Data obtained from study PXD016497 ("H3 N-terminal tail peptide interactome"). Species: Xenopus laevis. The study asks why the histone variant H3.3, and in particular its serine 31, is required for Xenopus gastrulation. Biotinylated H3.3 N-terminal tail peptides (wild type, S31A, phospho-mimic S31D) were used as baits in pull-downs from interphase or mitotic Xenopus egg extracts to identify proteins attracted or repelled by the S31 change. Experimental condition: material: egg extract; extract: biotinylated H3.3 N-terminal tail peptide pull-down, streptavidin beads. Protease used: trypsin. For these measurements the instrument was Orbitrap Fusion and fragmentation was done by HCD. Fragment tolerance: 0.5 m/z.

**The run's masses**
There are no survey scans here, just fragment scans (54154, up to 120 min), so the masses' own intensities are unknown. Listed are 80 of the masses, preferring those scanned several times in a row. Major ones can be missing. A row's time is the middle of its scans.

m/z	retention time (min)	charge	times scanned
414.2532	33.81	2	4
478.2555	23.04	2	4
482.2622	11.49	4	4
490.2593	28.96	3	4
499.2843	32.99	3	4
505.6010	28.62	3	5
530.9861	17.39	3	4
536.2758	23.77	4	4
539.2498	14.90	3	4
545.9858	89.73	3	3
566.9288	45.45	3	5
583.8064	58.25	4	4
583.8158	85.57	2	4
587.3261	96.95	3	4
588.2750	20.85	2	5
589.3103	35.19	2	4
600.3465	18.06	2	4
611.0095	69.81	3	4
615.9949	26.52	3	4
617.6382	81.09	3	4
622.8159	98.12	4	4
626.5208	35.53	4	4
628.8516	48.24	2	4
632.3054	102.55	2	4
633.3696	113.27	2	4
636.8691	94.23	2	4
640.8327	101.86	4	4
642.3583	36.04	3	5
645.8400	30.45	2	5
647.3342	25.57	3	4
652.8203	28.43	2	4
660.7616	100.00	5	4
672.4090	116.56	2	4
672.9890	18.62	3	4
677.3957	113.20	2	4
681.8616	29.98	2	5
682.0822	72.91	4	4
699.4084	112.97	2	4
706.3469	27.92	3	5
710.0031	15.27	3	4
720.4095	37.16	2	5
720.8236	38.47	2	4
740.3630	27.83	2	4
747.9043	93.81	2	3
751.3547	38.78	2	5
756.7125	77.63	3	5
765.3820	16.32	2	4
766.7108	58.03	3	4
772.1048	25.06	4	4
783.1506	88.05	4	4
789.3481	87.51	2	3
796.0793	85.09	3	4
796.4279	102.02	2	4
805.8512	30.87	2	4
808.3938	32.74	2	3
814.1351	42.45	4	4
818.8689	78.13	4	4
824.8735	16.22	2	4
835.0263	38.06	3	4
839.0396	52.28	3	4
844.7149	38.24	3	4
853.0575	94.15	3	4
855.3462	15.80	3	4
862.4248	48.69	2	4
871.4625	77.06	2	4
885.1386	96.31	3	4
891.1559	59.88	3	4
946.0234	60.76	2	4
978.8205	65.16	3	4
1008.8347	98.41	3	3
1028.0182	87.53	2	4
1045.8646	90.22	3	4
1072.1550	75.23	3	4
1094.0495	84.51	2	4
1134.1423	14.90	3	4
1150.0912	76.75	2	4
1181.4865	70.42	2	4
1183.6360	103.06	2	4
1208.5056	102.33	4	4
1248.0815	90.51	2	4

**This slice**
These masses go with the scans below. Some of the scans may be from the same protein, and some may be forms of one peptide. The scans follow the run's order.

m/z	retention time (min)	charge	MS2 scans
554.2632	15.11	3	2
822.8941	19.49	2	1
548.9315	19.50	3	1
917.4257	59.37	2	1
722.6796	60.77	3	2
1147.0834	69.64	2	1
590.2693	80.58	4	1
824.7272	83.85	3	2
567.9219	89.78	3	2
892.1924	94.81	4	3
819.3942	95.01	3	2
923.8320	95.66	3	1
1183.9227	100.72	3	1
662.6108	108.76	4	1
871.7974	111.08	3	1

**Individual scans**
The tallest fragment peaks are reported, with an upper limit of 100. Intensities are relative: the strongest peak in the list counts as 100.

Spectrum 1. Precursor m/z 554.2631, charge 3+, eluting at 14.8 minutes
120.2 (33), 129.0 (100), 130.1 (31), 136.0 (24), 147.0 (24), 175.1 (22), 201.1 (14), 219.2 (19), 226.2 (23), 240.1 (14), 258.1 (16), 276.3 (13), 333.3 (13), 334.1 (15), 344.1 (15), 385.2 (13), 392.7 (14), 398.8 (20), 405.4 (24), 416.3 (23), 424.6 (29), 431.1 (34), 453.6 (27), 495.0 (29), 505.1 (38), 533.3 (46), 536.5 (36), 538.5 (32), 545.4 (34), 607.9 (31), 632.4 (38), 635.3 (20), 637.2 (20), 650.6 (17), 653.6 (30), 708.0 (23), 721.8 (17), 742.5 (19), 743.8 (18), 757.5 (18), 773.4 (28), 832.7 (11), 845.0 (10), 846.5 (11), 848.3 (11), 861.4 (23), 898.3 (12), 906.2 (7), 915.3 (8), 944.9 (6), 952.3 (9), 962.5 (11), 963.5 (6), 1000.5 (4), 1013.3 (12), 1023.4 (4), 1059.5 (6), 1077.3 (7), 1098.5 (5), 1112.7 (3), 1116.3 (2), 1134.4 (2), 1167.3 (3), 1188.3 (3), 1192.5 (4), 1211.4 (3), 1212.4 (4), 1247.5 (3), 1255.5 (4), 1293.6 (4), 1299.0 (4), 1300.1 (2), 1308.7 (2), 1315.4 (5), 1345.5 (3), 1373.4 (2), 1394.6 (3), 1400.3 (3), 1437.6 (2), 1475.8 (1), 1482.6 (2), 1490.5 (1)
Peak annotations: y1 +K 147.0; y7 861.4; y7^2 431.1; y8 +T 962.5; y9 +D 1077.3; y10^2 +H 607.9; y12^2 +DL 721.8; y13^2 +A 757.5; b2 +FA 219.2; b3 +D 334.1; y1-H2O 129.0; y2-H2O 258.1; y4-H2O 533.3; y9-H2O 1059.5; b2-H2O 201.1; y2 or y4^2 276.3; imm. F 120.2; y8 iso1 963.5
Interpretation: FADLHDTPGRM[Oxidation]QEK
Match confidence: 98%

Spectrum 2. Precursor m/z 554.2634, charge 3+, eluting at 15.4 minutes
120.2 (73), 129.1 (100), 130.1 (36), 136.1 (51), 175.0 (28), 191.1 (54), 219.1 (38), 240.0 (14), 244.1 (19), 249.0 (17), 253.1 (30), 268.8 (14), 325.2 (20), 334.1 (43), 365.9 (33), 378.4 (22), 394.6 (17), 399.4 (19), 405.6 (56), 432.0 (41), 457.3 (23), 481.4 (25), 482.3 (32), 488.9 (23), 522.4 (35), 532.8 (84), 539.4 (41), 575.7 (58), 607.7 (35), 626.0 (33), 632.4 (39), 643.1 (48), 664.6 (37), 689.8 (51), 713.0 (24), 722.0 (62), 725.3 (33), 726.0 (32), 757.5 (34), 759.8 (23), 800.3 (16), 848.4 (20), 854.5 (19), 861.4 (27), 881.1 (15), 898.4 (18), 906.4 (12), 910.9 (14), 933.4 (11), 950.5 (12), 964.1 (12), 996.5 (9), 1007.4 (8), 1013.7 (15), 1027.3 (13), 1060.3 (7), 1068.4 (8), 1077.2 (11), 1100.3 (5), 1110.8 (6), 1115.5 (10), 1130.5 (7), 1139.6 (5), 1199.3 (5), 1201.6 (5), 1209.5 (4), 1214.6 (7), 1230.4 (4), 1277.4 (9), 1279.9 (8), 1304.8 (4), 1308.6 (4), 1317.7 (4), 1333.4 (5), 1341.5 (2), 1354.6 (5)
Same precursor as scan 1. The peaks in common include that scan's b2, b3, y7, y10^2, y12^2 and y13^2.
Peak annotations: y7 861.4; y9^2 +DT 539.4; y10 +H 1214.6; y10^2 607.7; y10^3 405.6; y11^2 +L 664.6; y12^2 +D 722.0; y13^2 +A 757.5; b2 +FA 219.1; b3 +D 334.1; b7 800.3; b10 +PGR 1110.8; y1-H2O 129.1; y12-H2O^2 713.0; a2 191.1; imm. F 120.2
Interpretation: FADLHDTPGRM[Oxidation]QEK
Match confidence: 98%

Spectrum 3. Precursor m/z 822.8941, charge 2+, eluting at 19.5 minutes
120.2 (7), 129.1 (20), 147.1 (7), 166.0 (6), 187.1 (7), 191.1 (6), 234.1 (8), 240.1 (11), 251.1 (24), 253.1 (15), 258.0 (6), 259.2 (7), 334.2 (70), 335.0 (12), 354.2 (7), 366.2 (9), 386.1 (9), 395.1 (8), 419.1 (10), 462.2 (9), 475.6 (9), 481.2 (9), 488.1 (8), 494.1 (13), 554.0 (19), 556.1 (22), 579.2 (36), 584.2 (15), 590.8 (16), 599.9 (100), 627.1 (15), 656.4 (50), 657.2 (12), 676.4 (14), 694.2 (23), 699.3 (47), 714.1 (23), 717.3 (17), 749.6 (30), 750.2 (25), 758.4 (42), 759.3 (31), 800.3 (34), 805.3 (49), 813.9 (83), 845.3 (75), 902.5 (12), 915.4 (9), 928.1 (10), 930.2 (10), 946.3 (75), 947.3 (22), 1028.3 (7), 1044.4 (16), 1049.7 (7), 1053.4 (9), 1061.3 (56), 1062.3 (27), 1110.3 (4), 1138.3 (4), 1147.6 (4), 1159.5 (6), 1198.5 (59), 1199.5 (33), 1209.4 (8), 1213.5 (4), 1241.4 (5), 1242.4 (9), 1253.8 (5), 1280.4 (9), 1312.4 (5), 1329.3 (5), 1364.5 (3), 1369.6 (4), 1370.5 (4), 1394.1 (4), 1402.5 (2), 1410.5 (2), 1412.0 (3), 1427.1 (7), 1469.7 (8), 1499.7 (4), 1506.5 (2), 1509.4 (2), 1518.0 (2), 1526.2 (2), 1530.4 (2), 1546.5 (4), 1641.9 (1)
Relative to scan 1, this peptide measures about 15.99 Da lighter. The peaks in common include that scan's b3 and y1. Moved by the same mass, divided by the ion's charge: that scan's y7 to 845.3, y8 to 946.3, y9 to 1061.3, y10^2 to 599.9, y12^2 to 714.1.
Peak annotations: y1 +K 147.1; y7 845.3; y8 +T 946.3; y9 +D 1061.3; y10 +H 1198.5; y10^2 599.9; y11^2 +L 656.4; y12^2 +D 714.1; b3 +FAD 334.2; b5 +LH 584.2; b6 +D 699.3; b7 +T 800.3; b10 +PGR 1110.3; b11 +M 1241.4; b12 +Q 1369.6; y1-H2O 129.1; y2-H2O 258.0; y2-NH3 259.2; y3-H2O 386.1; y9-NH3 1044.4; y10-H2O^2 590.8; a2 191.1; a4 419.1; a11 1213.5; a5 or b10^2 556.1; y13^2 or b13^2 749.6; parent-H2O^2 813.9; y8 iso1 947.3; y9 iso1 1062.3; y10 iso1 1199.5
Interpretation: FADLHDTPGRMQEK
Match confidence: 99%

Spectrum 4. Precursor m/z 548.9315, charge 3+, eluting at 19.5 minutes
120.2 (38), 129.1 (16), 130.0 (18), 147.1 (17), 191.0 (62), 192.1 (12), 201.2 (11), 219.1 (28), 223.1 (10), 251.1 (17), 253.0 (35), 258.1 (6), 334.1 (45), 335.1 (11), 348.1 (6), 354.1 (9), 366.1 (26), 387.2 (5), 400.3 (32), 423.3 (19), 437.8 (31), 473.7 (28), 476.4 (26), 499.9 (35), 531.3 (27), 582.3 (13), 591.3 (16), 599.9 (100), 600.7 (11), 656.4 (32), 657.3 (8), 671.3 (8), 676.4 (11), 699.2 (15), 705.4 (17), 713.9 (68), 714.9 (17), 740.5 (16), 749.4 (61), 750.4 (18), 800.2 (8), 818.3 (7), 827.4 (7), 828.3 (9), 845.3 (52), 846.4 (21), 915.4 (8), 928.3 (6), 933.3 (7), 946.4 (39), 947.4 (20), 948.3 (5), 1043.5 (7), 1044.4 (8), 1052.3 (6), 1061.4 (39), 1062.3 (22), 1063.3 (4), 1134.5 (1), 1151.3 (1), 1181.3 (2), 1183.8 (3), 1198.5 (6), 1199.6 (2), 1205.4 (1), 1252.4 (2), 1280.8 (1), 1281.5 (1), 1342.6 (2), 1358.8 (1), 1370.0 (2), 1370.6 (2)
The same neutral mass as scan 3, at another charge and at about the same time. The peaks in common include scan 3's y1, y7, y8, y9, y10, y10^2, y11^2 and y12^2.
Peak annotations: y1 +K 147.1; y7 845.3; y7^2 423.3; y8 +T 946.4; y8^2 473.7; y9 +D 1061.4; y9^2 531.3; y10 +H 1198.5; y10^2 599.9; y11^2 +L 656.4; y11^3 437.8; y12^2 +D 713.9; y12^3 476.4; y13^2 +A 749.4; y13^3 499.9; b2 +FA 219.1; b3 +D 334.1; b6 +LHD 699.2; b7 +T 800.2; y1-H2O 129.1; y1-NH3 130.0; y2-H2O 258.1; y3-NH3 387.2; y7-H2O 827.4; y7-NH3 828.3; y8-H2O 928.3; y9-H2O 1043.5; y9-NH3 1044.4; b12-H2O^2 676.4; a2 191.0; a6 671.3; y10^3 or b7^2 400.3; imm. F 120.2; y7 iso1 846.4; y8 iso1 947.4; y9 iso1 1062.3; y10 iso1 1199.6
Interpretation: FADLHDTPGRMQEK
Match confidence: 99%

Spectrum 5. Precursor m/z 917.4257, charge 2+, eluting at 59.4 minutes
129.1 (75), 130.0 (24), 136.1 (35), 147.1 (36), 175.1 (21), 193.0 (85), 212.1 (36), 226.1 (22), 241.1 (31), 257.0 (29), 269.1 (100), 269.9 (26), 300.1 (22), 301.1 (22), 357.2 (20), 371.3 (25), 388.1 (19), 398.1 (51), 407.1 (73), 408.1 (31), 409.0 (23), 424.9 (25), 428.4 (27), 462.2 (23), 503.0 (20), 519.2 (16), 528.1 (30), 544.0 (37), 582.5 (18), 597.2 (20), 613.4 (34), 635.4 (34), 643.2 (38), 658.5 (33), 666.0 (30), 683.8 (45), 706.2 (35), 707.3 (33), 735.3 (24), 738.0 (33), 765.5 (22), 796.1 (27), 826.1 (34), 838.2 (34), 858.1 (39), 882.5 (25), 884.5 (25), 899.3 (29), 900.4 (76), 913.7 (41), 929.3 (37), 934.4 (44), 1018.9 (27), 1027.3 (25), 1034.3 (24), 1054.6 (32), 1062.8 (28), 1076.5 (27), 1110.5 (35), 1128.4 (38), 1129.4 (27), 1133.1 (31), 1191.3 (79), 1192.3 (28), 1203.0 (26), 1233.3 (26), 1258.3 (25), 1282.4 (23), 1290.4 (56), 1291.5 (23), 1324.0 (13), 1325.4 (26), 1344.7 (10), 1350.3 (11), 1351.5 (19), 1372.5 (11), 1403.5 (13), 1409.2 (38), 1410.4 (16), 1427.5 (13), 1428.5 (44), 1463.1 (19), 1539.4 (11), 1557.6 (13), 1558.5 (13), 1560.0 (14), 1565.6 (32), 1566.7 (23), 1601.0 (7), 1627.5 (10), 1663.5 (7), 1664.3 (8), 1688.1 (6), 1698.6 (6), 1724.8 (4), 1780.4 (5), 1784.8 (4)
Peak annotations: y1 +K 147.1; y3 +PY 407.1; y6 +PSD 706.2; y8 +NN 934.4; y10 +AW 1191.3; y11 +V 1290.4; y13 +FQ 1565.6; b2 +HM 269.1; b4 +FQ 544.0; b5 +V 643.2; b7 +AW 900.4; b9 +NN 1128.4; b10^2 +P 613.4; b12 +SD 1427.5; y1-H2O 129.1; b3-H2O 398.1; b7-H2O 882.5; a2 241.1; a3 388.1; imm. Y 136.1; b9 iso1 1129.4; y10 iso1 1192.3; y11 iso1 1291.5; y13 iso1 1566.7
Interpretation: HMFQVAWNNPSDPYK
Match confidence: 99%

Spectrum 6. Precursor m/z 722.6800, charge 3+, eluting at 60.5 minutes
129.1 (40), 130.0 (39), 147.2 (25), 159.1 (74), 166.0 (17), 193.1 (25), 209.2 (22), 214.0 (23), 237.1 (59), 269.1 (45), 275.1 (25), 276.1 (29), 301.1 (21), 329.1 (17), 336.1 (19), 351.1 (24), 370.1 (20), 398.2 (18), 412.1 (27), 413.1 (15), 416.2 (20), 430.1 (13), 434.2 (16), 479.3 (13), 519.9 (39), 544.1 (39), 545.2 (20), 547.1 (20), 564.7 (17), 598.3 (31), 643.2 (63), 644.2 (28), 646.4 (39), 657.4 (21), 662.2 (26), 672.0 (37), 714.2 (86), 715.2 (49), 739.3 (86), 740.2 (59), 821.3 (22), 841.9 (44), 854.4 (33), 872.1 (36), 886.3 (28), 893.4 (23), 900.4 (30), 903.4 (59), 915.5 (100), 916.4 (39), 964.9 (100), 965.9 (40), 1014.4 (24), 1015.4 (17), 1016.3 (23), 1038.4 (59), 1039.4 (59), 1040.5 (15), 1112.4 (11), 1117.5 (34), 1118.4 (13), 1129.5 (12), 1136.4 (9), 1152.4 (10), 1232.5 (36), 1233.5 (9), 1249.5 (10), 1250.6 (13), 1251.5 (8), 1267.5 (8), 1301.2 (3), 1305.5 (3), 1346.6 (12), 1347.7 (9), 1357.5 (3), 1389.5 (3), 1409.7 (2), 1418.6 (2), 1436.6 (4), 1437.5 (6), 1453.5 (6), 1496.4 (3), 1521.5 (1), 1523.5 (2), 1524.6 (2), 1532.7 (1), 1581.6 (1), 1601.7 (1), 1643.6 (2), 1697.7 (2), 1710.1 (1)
Relative to scan 5, the neutral mass is about 332.18 Da heavier. The peaks in common include that scan's b2, b4, b5 and b7. Moved by the same mass: that scan's y1 to 479.3 (y4 here), y3 to 739.3 (y6 here), y6 to 1038.4 (y9 here), y10 to 1523.5 (y13 here).
Peak annotations: y3 +GFK 351.1; y4 +K 479.3; y6 +PY 739.3; y6^2 370.1; y7 +D 854.4; y9 +PS 1038.4; y9^2 519.9; y10 +N 1152.4; y13 +AWN 1523.5; b2 +HM 269.1; b3 +F 416.2; b4 +Q 544.1; b5 +V 643.2; b7 +AW 900.4; b8 +N 1014.4; b9^2 +N 564.7; b13 1524.6; y2-H2O 276.1; y11-NH3 1249.5; b6 or b12^2 714.2; imm. W 159.1; b5 iso1 644.2; b8 iso1 1015.4
Interpretation: HMFQVAWNNPSDPYKGFK
Match confidence: 99%

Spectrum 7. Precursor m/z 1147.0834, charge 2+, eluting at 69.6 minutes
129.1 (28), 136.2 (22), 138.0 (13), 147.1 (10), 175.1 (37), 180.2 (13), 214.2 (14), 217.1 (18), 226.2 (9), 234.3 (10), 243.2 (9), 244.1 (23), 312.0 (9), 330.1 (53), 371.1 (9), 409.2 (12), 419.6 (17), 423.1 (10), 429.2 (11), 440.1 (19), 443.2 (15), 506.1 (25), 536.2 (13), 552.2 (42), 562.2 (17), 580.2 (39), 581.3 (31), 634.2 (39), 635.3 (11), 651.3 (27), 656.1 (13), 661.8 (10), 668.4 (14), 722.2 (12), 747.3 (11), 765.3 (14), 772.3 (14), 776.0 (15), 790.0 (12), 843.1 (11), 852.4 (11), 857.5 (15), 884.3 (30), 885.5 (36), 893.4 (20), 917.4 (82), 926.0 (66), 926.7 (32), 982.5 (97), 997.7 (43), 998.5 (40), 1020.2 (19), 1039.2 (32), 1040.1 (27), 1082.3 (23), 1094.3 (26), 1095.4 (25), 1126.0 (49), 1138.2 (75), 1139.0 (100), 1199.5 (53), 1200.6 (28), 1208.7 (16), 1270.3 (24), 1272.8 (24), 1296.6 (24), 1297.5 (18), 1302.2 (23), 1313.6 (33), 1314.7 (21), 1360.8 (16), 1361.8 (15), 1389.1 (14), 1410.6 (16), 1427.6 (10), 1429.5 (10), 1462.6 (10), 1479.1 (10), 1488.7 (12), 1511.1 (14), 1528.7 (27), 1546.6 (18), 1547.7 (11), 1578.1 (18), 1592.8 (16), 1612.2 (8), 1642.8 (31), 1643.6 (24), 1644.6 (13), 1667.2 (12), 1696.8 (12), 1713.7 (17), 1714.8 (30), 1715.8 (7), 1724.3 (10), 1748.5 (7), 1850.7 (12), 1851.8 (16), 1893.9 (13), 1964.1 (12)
Peak annotations: y1 +R 175.1; y4 +SML 506.1; y5 +Q 634.2; y7 +HI 884.3; y8 +I 997.7; y10 +SD 1199.5; y14 1642.8; y15 +A 1713.7; y15^2 857.5; y16 +H 1850.7; y16^2 926.0; y17 +L 1964.1; y17^2 982.5; y18^2 +I 1039.2; b2 +SE 217.1; b3 +I 330.1; b4 +L 443.2; b5 +H 580.2; b6 +A 651.3; b7 +N 765.3; b8 +S 852.4; b12 1296.6; b14 +IH 1546.6; y15-NH3 1696.8; b3-H2O 312.0; b5-H2O 562.2; y6 or b7-H2O 747.3; y13 or b14-H2O 1528.7; parent-H2O^2 1138.2; parent-NH3^2 1139.0; y5 iso1 635.3; y10 iso1 1200.6; b12 iso1 1297.5; b14 iso1 1547.7; y14 iso1 1643.6; y16 iso1 1851.8
Interpretation: SEILHANSELSDIHIQSMLR
Match confidence: 99%

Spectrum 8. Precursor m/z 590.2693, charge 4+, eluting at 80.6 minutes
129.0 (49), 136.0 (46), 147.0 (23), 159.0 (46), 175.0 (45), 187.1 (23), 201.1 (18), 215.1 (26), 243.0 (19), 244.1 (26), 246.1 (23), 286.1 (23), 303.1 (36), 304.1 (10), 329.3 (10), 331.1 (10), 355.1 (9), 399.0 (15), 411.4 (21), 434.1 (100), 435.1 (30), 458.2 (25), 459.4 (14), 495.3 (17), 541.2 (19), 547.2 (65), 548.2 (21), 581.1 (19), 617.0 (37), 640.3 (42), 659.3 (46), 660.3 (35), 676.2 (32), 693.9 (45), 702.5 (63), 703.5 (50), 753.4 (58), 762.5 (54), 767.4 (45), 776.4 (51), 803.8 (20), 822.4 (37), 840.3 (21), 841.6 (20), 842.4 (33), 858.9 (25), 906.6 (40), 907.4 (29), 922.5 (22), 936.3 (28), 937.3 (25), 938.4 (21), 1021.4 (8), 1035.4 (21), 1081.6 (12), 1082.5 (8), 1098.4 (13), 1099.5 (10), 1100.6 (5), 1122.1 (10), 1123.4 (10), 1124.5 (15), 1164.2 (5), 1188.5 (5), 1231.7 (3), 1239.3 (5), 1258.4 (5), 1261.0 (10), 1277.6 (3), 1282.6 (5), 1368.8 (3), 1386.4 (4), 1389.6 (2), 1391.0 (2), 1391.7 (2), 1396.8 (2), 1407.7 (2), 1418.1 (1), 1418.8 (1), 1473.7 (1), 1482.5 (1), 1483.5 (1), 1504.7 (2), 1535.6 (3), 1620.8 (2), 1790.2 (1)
Peak annotations: y1 +R 175.0; y2 +Q 303.1; y3 +M 434.1; y4 +I 547.2; y9 1098.4; b2 +GE 187.1; b5^2 +WQR 329.3; b9 1123.4; b11^2 +HG 659.3; b12^2 +S 702.5; b13^2 +F 776.4; b15^2 +ME 906.6; y2-NH3 286.1; y7-H2O 936.3; b3-H2O 355.1; b12-H2O 1386.4; b12-H2O^2 693.9; b13-H2O^2 767.4; y9-NH3^2 or y9-H2O^2 541.2; y5 or y11^2 676.2; imm. W 159.0; y3 iso1 435.1; y4 iso1 548.2; y9 iso1 1099.5
Interpretation: GEWQRGFFDHGSFMEIMQR
Match confidence: 99%

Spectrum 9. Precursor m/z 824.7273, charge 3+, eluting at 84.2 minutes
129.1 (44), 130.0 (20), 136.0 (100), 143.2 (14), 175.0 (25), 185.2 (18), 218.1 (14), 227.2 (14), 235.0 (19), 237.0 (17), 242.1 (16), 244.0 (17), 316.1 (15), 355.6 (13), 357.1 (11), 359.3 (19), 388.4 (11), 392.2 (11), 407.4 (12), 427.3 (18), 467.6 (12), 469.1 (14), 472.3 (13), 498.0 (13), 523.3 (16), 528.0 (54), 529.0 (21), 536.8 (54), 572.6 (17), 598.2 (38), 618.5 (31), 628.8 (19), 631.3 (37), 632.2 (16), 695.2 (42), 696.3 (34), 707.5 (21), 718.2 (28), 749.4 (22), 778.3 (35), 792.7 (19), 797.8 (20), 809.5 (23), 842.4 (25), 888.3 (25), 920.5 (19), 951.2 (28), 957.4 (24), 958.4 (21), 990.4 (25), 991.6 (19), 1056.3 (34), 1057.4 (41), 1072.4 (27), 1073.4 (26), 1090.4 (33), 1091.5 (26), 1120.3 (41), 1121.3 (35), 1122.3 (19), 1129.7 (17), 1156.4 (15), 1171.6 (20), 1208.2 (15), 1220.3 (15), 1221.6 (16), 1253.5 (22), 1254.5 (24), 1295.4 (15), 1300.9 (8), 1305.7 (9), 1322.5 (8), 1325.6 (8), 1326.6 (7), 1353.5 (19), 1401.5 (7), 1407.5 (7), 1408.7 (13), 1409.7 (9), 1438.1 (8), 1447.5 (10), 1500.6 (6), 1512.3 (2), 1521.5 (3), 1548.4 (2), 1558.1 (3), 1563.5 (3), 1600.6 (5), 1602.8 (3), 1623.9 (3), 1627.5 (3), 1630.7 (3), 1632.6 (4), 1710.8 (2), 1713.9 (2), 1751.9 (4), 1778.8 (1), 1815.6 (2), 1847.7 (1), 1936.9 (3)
Peak annotations: y1 +R 175.0; y3 +M[Oxidation]F 469.1; y3^2 235.0; y4 +E 598.2; y5 +P 695.2; y6 +F 842.4; y7 +D 957.4; y8 +Y 1120.3; y12^2 792.7; b5 631.3; b5^2 316.1; b6 +S 718.2; b8 +LG 888.3; b10 +TT 1090.4; b11 +Y 1253.5; b14 +VYD 1630.7; b10-H2O^2 536.8; b11-H2O^2 618.5; b13-H2O^2 749.4; a1 129.1; imm. Y 136.0; b5 iso1 632.2; b10 iso1 1091.5; y8 iso1 1121.3
Interpretation: RFQAQSLGTTYVYDFPEM[Oxidation]FR
Match confidence: 99%

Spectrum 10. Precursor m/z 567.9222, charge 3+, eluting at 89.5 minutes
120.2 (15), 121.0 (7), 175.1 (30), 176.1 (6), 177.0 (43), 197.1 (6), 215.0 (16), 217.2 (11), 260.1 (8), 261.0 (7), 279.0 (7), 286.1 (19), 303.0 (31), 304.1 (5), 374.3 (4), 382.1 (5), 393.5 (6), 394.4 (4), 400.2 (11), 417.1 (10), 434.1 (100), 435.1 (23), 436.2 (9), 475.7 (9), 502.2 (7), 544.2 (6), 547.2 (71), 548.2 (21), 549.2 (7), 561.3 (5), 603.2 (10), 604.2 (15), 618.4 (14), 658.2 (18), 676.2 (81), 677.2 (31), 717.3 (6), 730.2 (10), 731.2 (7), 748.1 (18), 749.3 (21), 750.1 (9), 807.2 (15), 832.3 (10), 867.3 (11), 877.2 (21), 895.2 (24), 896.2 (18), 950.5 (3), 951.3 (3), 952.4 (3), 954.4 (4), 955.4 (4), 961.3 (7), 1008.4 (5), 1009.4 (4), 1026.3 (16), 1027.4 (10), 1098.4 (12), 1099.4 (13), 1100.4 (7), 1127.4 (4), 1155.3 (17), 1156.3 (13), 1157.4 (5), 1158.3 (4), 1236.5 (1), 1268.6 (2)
Relative to scan 8, the neutral mass is about 656.30 Da lighter. Shared peaks include that scan's y1, y2, y3, y4 and y9.
Peak annotations: y1 +R 175.1; y2 +Q 303.0; y3 +M 434.1; y4 +I 547.2; y5 +E 676.2; y6 +M 807.2; y7 +F 954.4; y9 +GS 1098.4; y10^2 +H 618.4; y12^2 +FD 749.3; b5 604.2; b7 +GS 748.1; b8 +F 895.2; b9 +M 1026.3; b10 +E 1155.3; b11 +I 1268.6; y2-NH3 286.1; y3-NH3 417.1; y5-H2O 658.2; b8-H2O 877.2; b9-H2O 1008.4; a2 177.0; y3 iso1 435.1; y4 iso1 548.2; y5 iso1 677.2; b9 iso1 1027.4; b10 iso1 1156.3
Interpretation: GFFDHGSFMEIMQR
Match confidence: 99%

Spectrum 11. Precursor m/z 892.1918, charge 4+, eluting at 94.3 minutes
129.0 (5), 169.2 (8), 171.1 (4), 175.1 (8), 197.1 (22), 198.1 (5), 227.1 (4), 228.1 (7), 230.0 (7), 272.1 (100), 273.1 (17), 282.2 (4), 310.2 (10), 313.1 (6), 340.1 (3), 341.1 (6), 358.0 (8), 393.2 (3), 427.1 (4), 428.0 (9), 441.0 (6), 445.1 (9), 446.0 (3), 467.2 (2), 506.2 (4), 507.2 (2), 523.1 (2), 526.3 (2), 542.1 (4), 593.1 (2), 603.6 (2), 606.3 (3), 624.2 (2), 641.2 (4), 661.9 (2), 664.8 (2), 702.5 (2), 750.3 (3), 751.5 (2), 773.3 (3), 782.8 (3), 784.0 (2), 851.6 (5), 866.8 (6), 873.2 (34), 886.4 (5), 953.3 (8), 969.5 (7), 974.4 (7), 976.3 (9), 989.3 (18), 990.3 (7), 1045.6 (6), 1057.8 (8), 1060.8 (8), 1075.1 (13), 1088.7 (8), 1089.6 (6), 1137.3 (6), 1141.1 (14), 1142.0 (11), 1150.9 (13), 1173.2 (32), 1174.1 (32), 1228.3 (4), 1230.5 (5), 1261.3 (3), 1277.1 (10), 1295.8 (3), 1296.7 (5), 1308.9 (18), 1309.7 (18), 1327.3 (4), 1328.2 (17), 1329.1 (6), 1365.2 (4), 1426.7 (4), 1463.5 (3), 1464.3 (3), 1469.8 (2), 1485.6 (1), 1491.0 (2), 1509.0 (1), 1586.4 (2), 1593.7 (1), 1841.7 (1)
Peak annotations: y1 +R 175.1; y2 +P 272.1; y18^2 1088.7; y22^2 1308.9; y22^3 873.2; y23^2 +I 1365.2; y25^2 +PV 1463.5; y30^3 1150.9; b2 +DN 230.0; b3 +Q 358.0; b4 +S 445.1; b5 +P 542.1; b6 +V 641.2; b16^2 851.6; b28^3 1060.8; b3-H2O 340.1; b3-NH3 341.1; b4-H2O 427.1; b4-NH3 428.0; b6-NH3 624.2; b4 iso1 446.0
Interpretation: DNQSPVPVIPPMDPVDRQIEFM[Oxidation]PTKAPYDPR
Match confidence: 80%
Could also be: DNQSPVPVIPPM[Oxidation]DPVDRQIEFMPTKAPYDPR (15%)

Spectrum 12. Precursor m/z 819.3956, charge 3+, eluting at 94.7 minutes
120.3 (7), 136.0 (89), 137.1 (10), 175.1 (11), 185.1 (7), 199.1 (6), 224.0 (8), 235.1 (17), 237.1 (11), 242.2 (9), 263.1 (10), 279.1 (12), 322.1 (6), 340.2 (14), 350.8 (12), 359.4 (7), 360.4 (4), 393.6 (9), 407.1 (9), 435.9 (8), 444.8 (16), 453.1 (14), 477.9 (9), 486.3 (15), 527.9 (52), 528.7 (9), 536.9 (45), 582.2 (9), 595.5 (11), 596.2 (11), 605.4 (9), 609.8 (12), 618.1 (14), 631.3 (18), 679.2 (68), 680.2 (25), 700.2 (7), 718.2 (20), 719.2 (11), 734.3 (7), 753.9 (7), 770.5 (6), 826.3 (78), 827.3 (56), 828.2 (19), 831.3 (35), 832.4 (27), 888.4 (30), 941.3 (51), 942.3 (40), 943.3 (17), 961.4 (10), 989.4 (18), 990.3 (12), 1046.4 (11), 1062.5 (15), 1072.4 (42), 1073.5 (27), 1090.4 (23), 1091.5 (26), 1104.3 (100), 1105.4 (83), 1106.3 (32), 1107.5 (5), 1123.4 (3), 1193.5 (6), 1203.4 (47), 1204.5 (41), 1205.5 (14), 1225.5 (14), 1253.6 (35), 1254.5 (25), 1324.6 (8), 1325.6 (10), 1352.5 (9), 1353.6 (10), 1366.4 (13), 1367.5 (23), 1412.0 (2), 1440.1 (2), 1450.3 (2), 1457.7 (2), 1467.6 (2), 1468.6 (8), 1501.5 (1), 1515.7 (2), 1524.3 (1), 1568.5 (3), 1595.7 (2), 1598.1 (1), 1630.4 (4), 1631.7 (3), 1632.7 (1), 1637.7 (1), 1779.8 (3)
Against scan 9, the neutral mass is about 16.00 Da lighter. Recurring here: scan 9's b5, b6, b8, b10, b11 and y1. Moved by the same mass: that scan's y3 to 453.1, y4 to 582.2, y5 to 679.2, y6 to 826.3, y7 to 941.3.
Peak annotations: y1 +R 175.1; y2 +F 322.1; y3 +M 453.1; y4 +E 582.2; y5 +P 679.2; y5^2 340.2; y6 +F 826.3; y7 +D 941.3; y8 +Y 1104.3; y9 +V 1203.4; y10 +Y 1366.4; y11 +T 1467.6; y11^2 734.3; y12 +T 1568.5; b5 631.3; b6 +S 718.2; b7 +L 831.3; b8 +G 888.4; b8^2 444.8; b9 +T 989.4; b10 +T 1090.4; b11 +Y 1253.6; b12 +V 1352.5; b13 +Y 1515.7; b6-H2O 700.2; b10-H2O 1072.4; b10-H2O^2 536.9; b11-H2O^2 618.1; imm. Y 136.0; y5 iso1 680.2; b6 iso1 719.2; b9 iso1 990.3; b10-H2O iso1 1073.5; y8 iso1 1105.4; y9 iso1 1204.5; b11 iso1 1254.5
Interpretation: RFQAQSLGTTYVYDFPEMFR
Match confidence: 99%

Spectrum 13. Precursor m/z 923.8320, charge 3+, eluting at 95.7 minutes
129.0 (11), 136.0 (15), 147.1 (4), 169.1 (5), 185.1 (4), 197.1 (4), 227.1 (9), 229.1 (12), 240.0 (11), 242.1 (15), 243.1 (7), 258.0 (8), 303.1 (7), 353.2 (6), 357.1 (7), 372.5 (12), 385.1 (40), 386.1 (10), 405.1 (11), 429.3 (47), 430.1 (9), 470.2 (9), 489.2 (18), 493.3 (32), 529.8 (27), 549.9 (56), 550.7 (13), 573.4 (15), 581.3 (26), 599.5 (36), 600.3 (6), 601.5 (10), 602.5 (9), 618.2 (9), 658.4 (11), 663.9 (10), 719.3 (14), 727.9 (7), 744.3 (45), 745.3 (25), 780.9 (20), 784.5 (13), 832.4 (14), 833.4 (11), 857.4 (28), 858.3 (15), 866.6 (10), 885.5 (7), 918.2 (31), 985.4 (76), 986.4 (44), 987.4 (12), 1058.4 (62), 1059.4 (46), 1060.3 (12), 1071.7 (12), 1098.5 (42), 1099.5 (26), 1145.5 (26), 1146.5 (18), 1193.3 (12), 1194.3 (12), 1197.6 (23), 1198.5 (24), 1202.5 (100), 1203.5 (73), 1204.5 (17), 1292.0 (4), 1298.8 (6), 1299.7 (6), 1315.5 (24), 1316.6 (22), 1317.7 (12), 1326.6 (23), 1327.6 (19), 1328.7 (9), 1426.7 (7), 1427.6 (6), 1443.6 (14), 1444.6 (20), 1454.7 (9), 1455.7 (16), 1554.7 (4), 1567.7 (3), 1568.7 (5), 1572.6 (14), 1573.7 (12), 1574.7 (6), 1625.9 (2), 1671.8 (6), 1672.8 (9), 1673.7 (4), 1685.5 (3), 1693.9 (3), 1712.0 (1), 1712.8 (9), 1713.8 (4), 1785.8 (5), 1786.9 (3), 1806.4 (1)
Peak annotations: y1 +K 147.1; y2 +R 303.1; y4 +GE 489.2; y5 +E 618.2; y6 +T 719.3; y7 +L 832.4; y9 +PE 1058.4; y9^2 529.8; y10 +S 1145.5; y10^2 573.4; y11 +G 1202.5; y12 +L 1315.5; y12^2 658.4; y13 +Q 1443.6; y14 +E 1572.6; y15 +V 1671.8; y21^2 1193.3; b3 +RID 385.1; b5 +PV 581.3; b6 +Y 744.3; b6^2 372.5; b7 +I 857.4; b7^2 429.3; b8 +Q 985.4; b8^2 493.3; b9 +I 1098.5; b9^2 549.9; b10 +V 1197.6; b10^2 599.5; b11 +E 1326.6; b11^2 663.9; b12 +Q 1454.7; b12^2 727.9; b13 +L 1567.7; b13^2 784.5; y14-H2O 1554.7; a2 242.1; a3 357.1; a1 or y1-H2O 129.0; imm. Y 136.0; b3 iso1 386.1; b6 iso1 745.3; b7 iso1 858.3; b8 iso1 986.4; y9 iso1 1059.4; b9 iso1 1099.5; y10 iso1 1146.5; y11 iso1 1203.5; y12 iso1 1316.6; b11 iso1 1327.6; y14 iso1 1573.7
Interpretation: RIDPVYIQIVEQLGSPELTEGERK
Match confidence: 99%

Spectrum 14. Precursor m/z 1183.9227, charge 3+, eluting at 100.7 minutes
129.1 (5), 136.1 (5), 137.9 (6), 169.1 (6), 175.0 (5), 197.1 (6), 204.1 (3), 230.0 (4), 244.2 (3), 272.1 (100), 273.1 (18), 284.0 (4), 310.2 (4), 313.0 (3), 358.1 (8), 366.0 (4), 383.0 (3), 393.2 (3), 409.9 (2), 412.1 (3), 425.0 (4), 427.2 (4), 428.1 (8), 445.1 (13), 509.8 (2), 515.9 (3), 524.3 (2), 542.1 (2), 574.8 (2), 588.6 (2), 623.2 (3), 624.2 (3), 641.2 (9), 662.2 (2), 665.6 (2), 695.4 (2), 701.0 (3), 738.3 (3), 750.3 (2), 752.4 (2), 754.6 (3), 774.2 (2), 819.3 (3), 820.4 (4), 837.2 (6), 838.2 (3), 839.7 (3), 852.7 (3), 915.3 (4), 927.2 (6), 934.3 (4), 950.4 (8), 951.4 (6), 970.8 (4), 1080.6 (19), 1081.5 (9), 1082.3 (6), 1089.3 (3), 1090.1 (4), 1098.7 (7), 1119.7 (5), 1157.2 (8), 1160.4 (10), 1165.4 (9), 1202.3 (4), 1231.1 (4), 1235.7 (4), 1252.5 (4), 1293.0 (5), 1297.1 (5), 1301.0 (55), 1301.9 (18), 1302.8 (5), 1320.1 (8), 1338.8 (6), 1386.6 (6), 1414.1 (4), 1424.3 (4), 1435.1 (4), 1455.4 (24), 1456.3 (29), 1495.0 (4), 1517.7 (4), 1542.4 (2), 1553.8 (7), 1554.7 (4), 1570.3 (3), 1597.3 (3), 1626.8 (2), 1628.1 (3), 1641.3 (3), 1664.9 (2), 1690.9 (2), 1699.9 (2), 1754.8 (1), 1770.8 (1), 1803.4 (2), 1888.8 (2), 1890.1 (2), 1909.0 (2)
Peak annotations: y1 +R 175.0; y2 +P 272.1; y18^2 1080.6; y22^2 1301.0; y25^2 +PVI 1455.4; b2 +DN 230.0; b3 +Q 358.1; b4 +S 445.1; b5 +P 542.1; b6 +V 641.2; b7 +P 738.3; b8 +V 837.2; b9 +I 950.4; b4-H2O 427.2; b4-NH3 428.1; b6-H2O 623.2; b8-H2O 819.3; b8-NH3 820.4; imm. Y 136.1; b8 iso1 838.2; b9 iso1 951.4
Interpretation: DNQSPVPVIPPMDPVDRQIEFMPTKAPYDPR
Match confidence: 99%

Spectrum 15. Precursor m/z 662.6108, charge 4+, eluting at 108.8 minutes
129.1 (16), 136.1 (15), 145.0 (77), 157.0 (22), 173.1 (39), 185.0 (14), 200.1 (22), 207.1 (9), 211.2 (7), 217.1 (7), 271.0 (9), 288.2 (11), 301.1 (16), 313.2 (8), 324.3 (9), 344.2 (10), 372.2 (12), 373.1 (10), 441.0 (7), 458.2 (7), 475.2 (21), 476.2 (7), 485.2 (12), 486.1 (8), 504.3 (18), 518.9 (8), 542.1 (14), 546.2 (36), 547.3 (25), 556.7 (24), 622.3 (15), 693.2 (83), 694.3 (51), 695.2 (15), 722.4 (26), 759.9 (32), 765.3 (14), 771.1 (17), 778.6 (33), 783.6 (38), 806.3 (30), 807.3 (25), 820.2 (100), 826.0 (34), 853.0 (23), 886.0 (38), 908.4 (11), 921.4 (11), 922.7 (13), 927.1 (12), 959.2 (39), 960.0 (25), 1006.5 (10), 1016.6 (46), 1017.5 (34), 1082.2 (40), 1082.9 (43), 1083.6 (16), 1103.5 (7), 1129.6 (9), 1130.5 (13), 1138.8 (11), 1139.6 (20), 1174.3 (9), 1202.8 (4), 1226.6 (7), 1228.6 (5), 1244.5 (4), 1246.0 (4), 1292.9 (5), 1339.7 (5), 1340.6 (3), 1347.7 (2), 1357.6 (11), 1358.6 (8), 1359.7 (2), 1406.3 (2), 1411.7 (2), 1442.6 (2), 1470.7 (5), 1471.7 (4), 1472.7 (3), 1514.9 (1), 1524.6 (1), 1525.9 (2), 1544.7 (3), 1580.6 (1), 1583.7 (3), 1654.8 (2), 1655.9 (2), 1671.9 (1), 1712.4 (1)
Peak annotations: y3 +NWR 475.2; y4 +A 546.2; y5 +F 693.2; y6 +I 806.3; y9 +PLL 1129.6; y13 1655.9; y14^2 +N 886.0; y15^2 +F 959.2; y16^2 +D 1016.6; y17^2 +M 1082.2; y18^2 +I 1138.8; y19^2 +A 1174.3; y20^3 +Q 826.0; b2 +TA 173.1; b3 +Q 301.1; b4 +A 372.2; b5 +I 485.2; b13^2 759.9; b16^2 +PLL 921.4; y1-H2O 157.0; y3-NH3 458.2; b10-NH3 1103.5; a2 145.0; a4 or y2-NH3 344.2; y3 iso1 476.2
Interpretation: TAQAIMDFNKERLPLLIFANWR
Match confidence: 99%

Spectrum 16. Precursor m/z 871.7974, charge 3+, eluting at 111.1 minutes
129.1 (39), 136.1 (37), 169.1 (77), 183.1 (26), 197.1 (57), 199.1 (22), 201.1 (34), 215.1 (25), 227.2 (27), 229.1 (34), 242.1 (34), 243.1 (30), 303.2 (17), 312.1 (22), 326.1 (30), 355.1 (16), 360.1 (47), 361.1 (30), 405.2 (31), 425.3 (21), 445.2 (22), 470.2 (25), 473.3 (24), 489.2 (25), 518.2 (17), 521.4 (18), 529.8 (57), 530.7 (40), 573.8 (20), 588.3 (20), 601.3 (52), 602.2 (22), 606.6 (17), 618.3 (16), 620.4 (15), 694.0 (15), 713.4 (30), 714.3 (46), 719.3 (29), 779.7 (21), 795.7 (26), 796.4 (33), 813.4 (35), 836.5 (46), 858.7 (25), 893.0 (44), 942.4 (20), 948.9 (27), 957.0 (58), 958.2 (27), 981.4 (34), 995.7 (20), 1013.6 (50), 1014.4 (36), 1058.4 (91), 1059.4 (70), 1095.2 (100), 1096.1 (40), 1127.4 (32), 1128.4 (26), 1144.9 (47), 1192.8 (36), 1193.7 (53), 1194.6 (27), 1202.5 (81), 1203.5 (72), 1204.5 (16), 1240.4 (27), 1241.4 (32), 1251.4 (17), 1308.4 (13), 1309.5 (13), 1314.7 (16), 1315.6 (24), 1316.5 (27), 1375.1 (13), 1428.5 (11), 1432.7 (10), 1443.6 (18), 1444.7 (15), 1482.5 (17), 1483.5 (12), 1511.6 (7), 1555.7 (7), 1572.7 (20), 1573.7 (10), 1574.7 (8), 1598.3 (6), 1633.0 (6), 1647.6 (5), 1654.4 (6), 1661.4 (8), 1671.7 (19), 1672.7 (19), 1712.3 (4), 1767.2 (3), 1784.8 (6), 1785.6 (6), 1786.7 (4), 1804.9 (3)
Compared with scan 13, the neutral mass is about 156.10 Da lighter. The peaks in common include scan 13's y9, y9^2, y11, y12, y13, y14, y15 and y21^2. Moved by the same mass: scan 13's b3 to 229.1 (b2 here), b5 to 425.3 (b4 here), b6 to 588.3 (b5 here), b9 to 942.4 (b8 here).
Peak annotations: y2 +RK 303.2; y4 +GE 489.2; y5 +E 618.3; y6 +T 719.3; y6^2 360.1; y9 +PEL 1058.4; y9^2 529.8; y11 +GS 1202.5; y12 +L 1315.6; y13 +Q 1443.6; y14 +E 1572.7; y15 +V 1671.7; y15^2 836.5; y16 +I 1784.8; y16^2 893.0; y17^2 +Q 957.0; y18^2 +I 1013.6; y19^2 +Y 1095.2; y20^2 +V 1144.9; y21^2 +P 1192.8; y21^3 795.7; b2 +ID 229.1; b3 +P 326.1; b4 +V 425.3; b5 +Y 588.3; b8 +IQI 942.4; y1-H2O 129.1; y13-H2O^2 713.4; a2 201.1; imm. Y 136.1; y9 iso1 1059.4; y11 iso1 1203.5; y13 iso1 1444.7; y14 iso1 1573.7; y15 iso1 1672.7; y16 iso1 1785.6
Interpretation: IDPVYIQIVEQLGSPELTEGERK
Match confidence: 99%

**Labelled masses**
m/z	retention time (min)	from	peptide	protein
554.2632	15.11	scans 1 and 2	FADLHDTPGRM[Oxidation]QEK	acetyl-CoA carboxylase (A0A1L8HZX3)
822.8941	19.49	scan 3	FADLHDTPGRMQEK	acetyl-CoA carboxylase (A0A1L8HZX3)
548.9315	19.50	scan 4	FADLHDTPGRMQEK	acetyl-CoA carboxylase (A0A1L8HZX3)
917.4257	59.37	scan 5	HMFQVAWNNPSDPYK	acetyl-CoA carboxylase (A0A1L8HZX3)
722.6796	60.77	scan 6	HMFQVAWNNPSDPYKGFK	acetyl-CoA carboxylase (A0A1L8HZX3)
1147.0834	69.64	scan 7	SEILHANSELSDIHIQSMLR	acetyl-CoA carboxylase (A0A1L8HZX3)
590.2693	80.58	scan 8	GEWQRGFFDHGSFMEIMQR	acetyl-CoA carboxylase (A0A1L8HZX3)
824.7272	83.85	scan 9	RFQAQSLGTTYVYDFPEM[Oxidation]FR	acetyl-CoA carboxylase (A0A1L8HZX3)
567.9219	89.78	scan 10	GFFDHGSFMEIMQR	acetyl-CoA carboxylase (A0A1L8HZX3)
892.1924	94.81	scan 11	DNQSPVPVIPPMDPVDRQIEFM[Oxidation]PTKAPYDPR (site uncertain)	acetyl-CoA carboxylase (A0A1L8HZX3)
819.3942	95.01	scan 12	RFQAQSLGTTYVYDFPEMFR	acetyl-CoA carboxylase (A0A1L8HZX3)
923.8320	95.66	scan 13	RIDPVYIQIVEQLGSPELTEGERK	acetyl-CoA carboxylase (A0A1L8HZX3)
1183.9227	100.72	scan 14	DNQSPVPVIPPMDPVDRQIEFMPTKAPYDPR	acetyl-CoA carboxylase (A0A1L8HZX3)
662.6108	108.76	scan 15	TAQAIMDFNKERLPLLIFANWR	acetyl-CoA carboxylase (A0A1L8HZX3)
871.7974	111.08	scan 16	IDPVYIQIVEQLGSPELTEGERK	acetyl-CoA carboxylase (A0A1L8HZX3)

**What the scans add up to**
- Scans 1, 2, 3, 4, 5, 6, 7, 8, 9, 10, 11, 12, 13, 14, 15 and 16: 11 peptides of acetyl-CoA carboxylase (LOC108715603, A0A1L8HZX3). These scans cover residues 1674-1693, 1811-1828, 1984-2014, 2027-2045, 2105-2126, 2218-2241, 2265-2278 and 2309-2328 of its 2426 residues.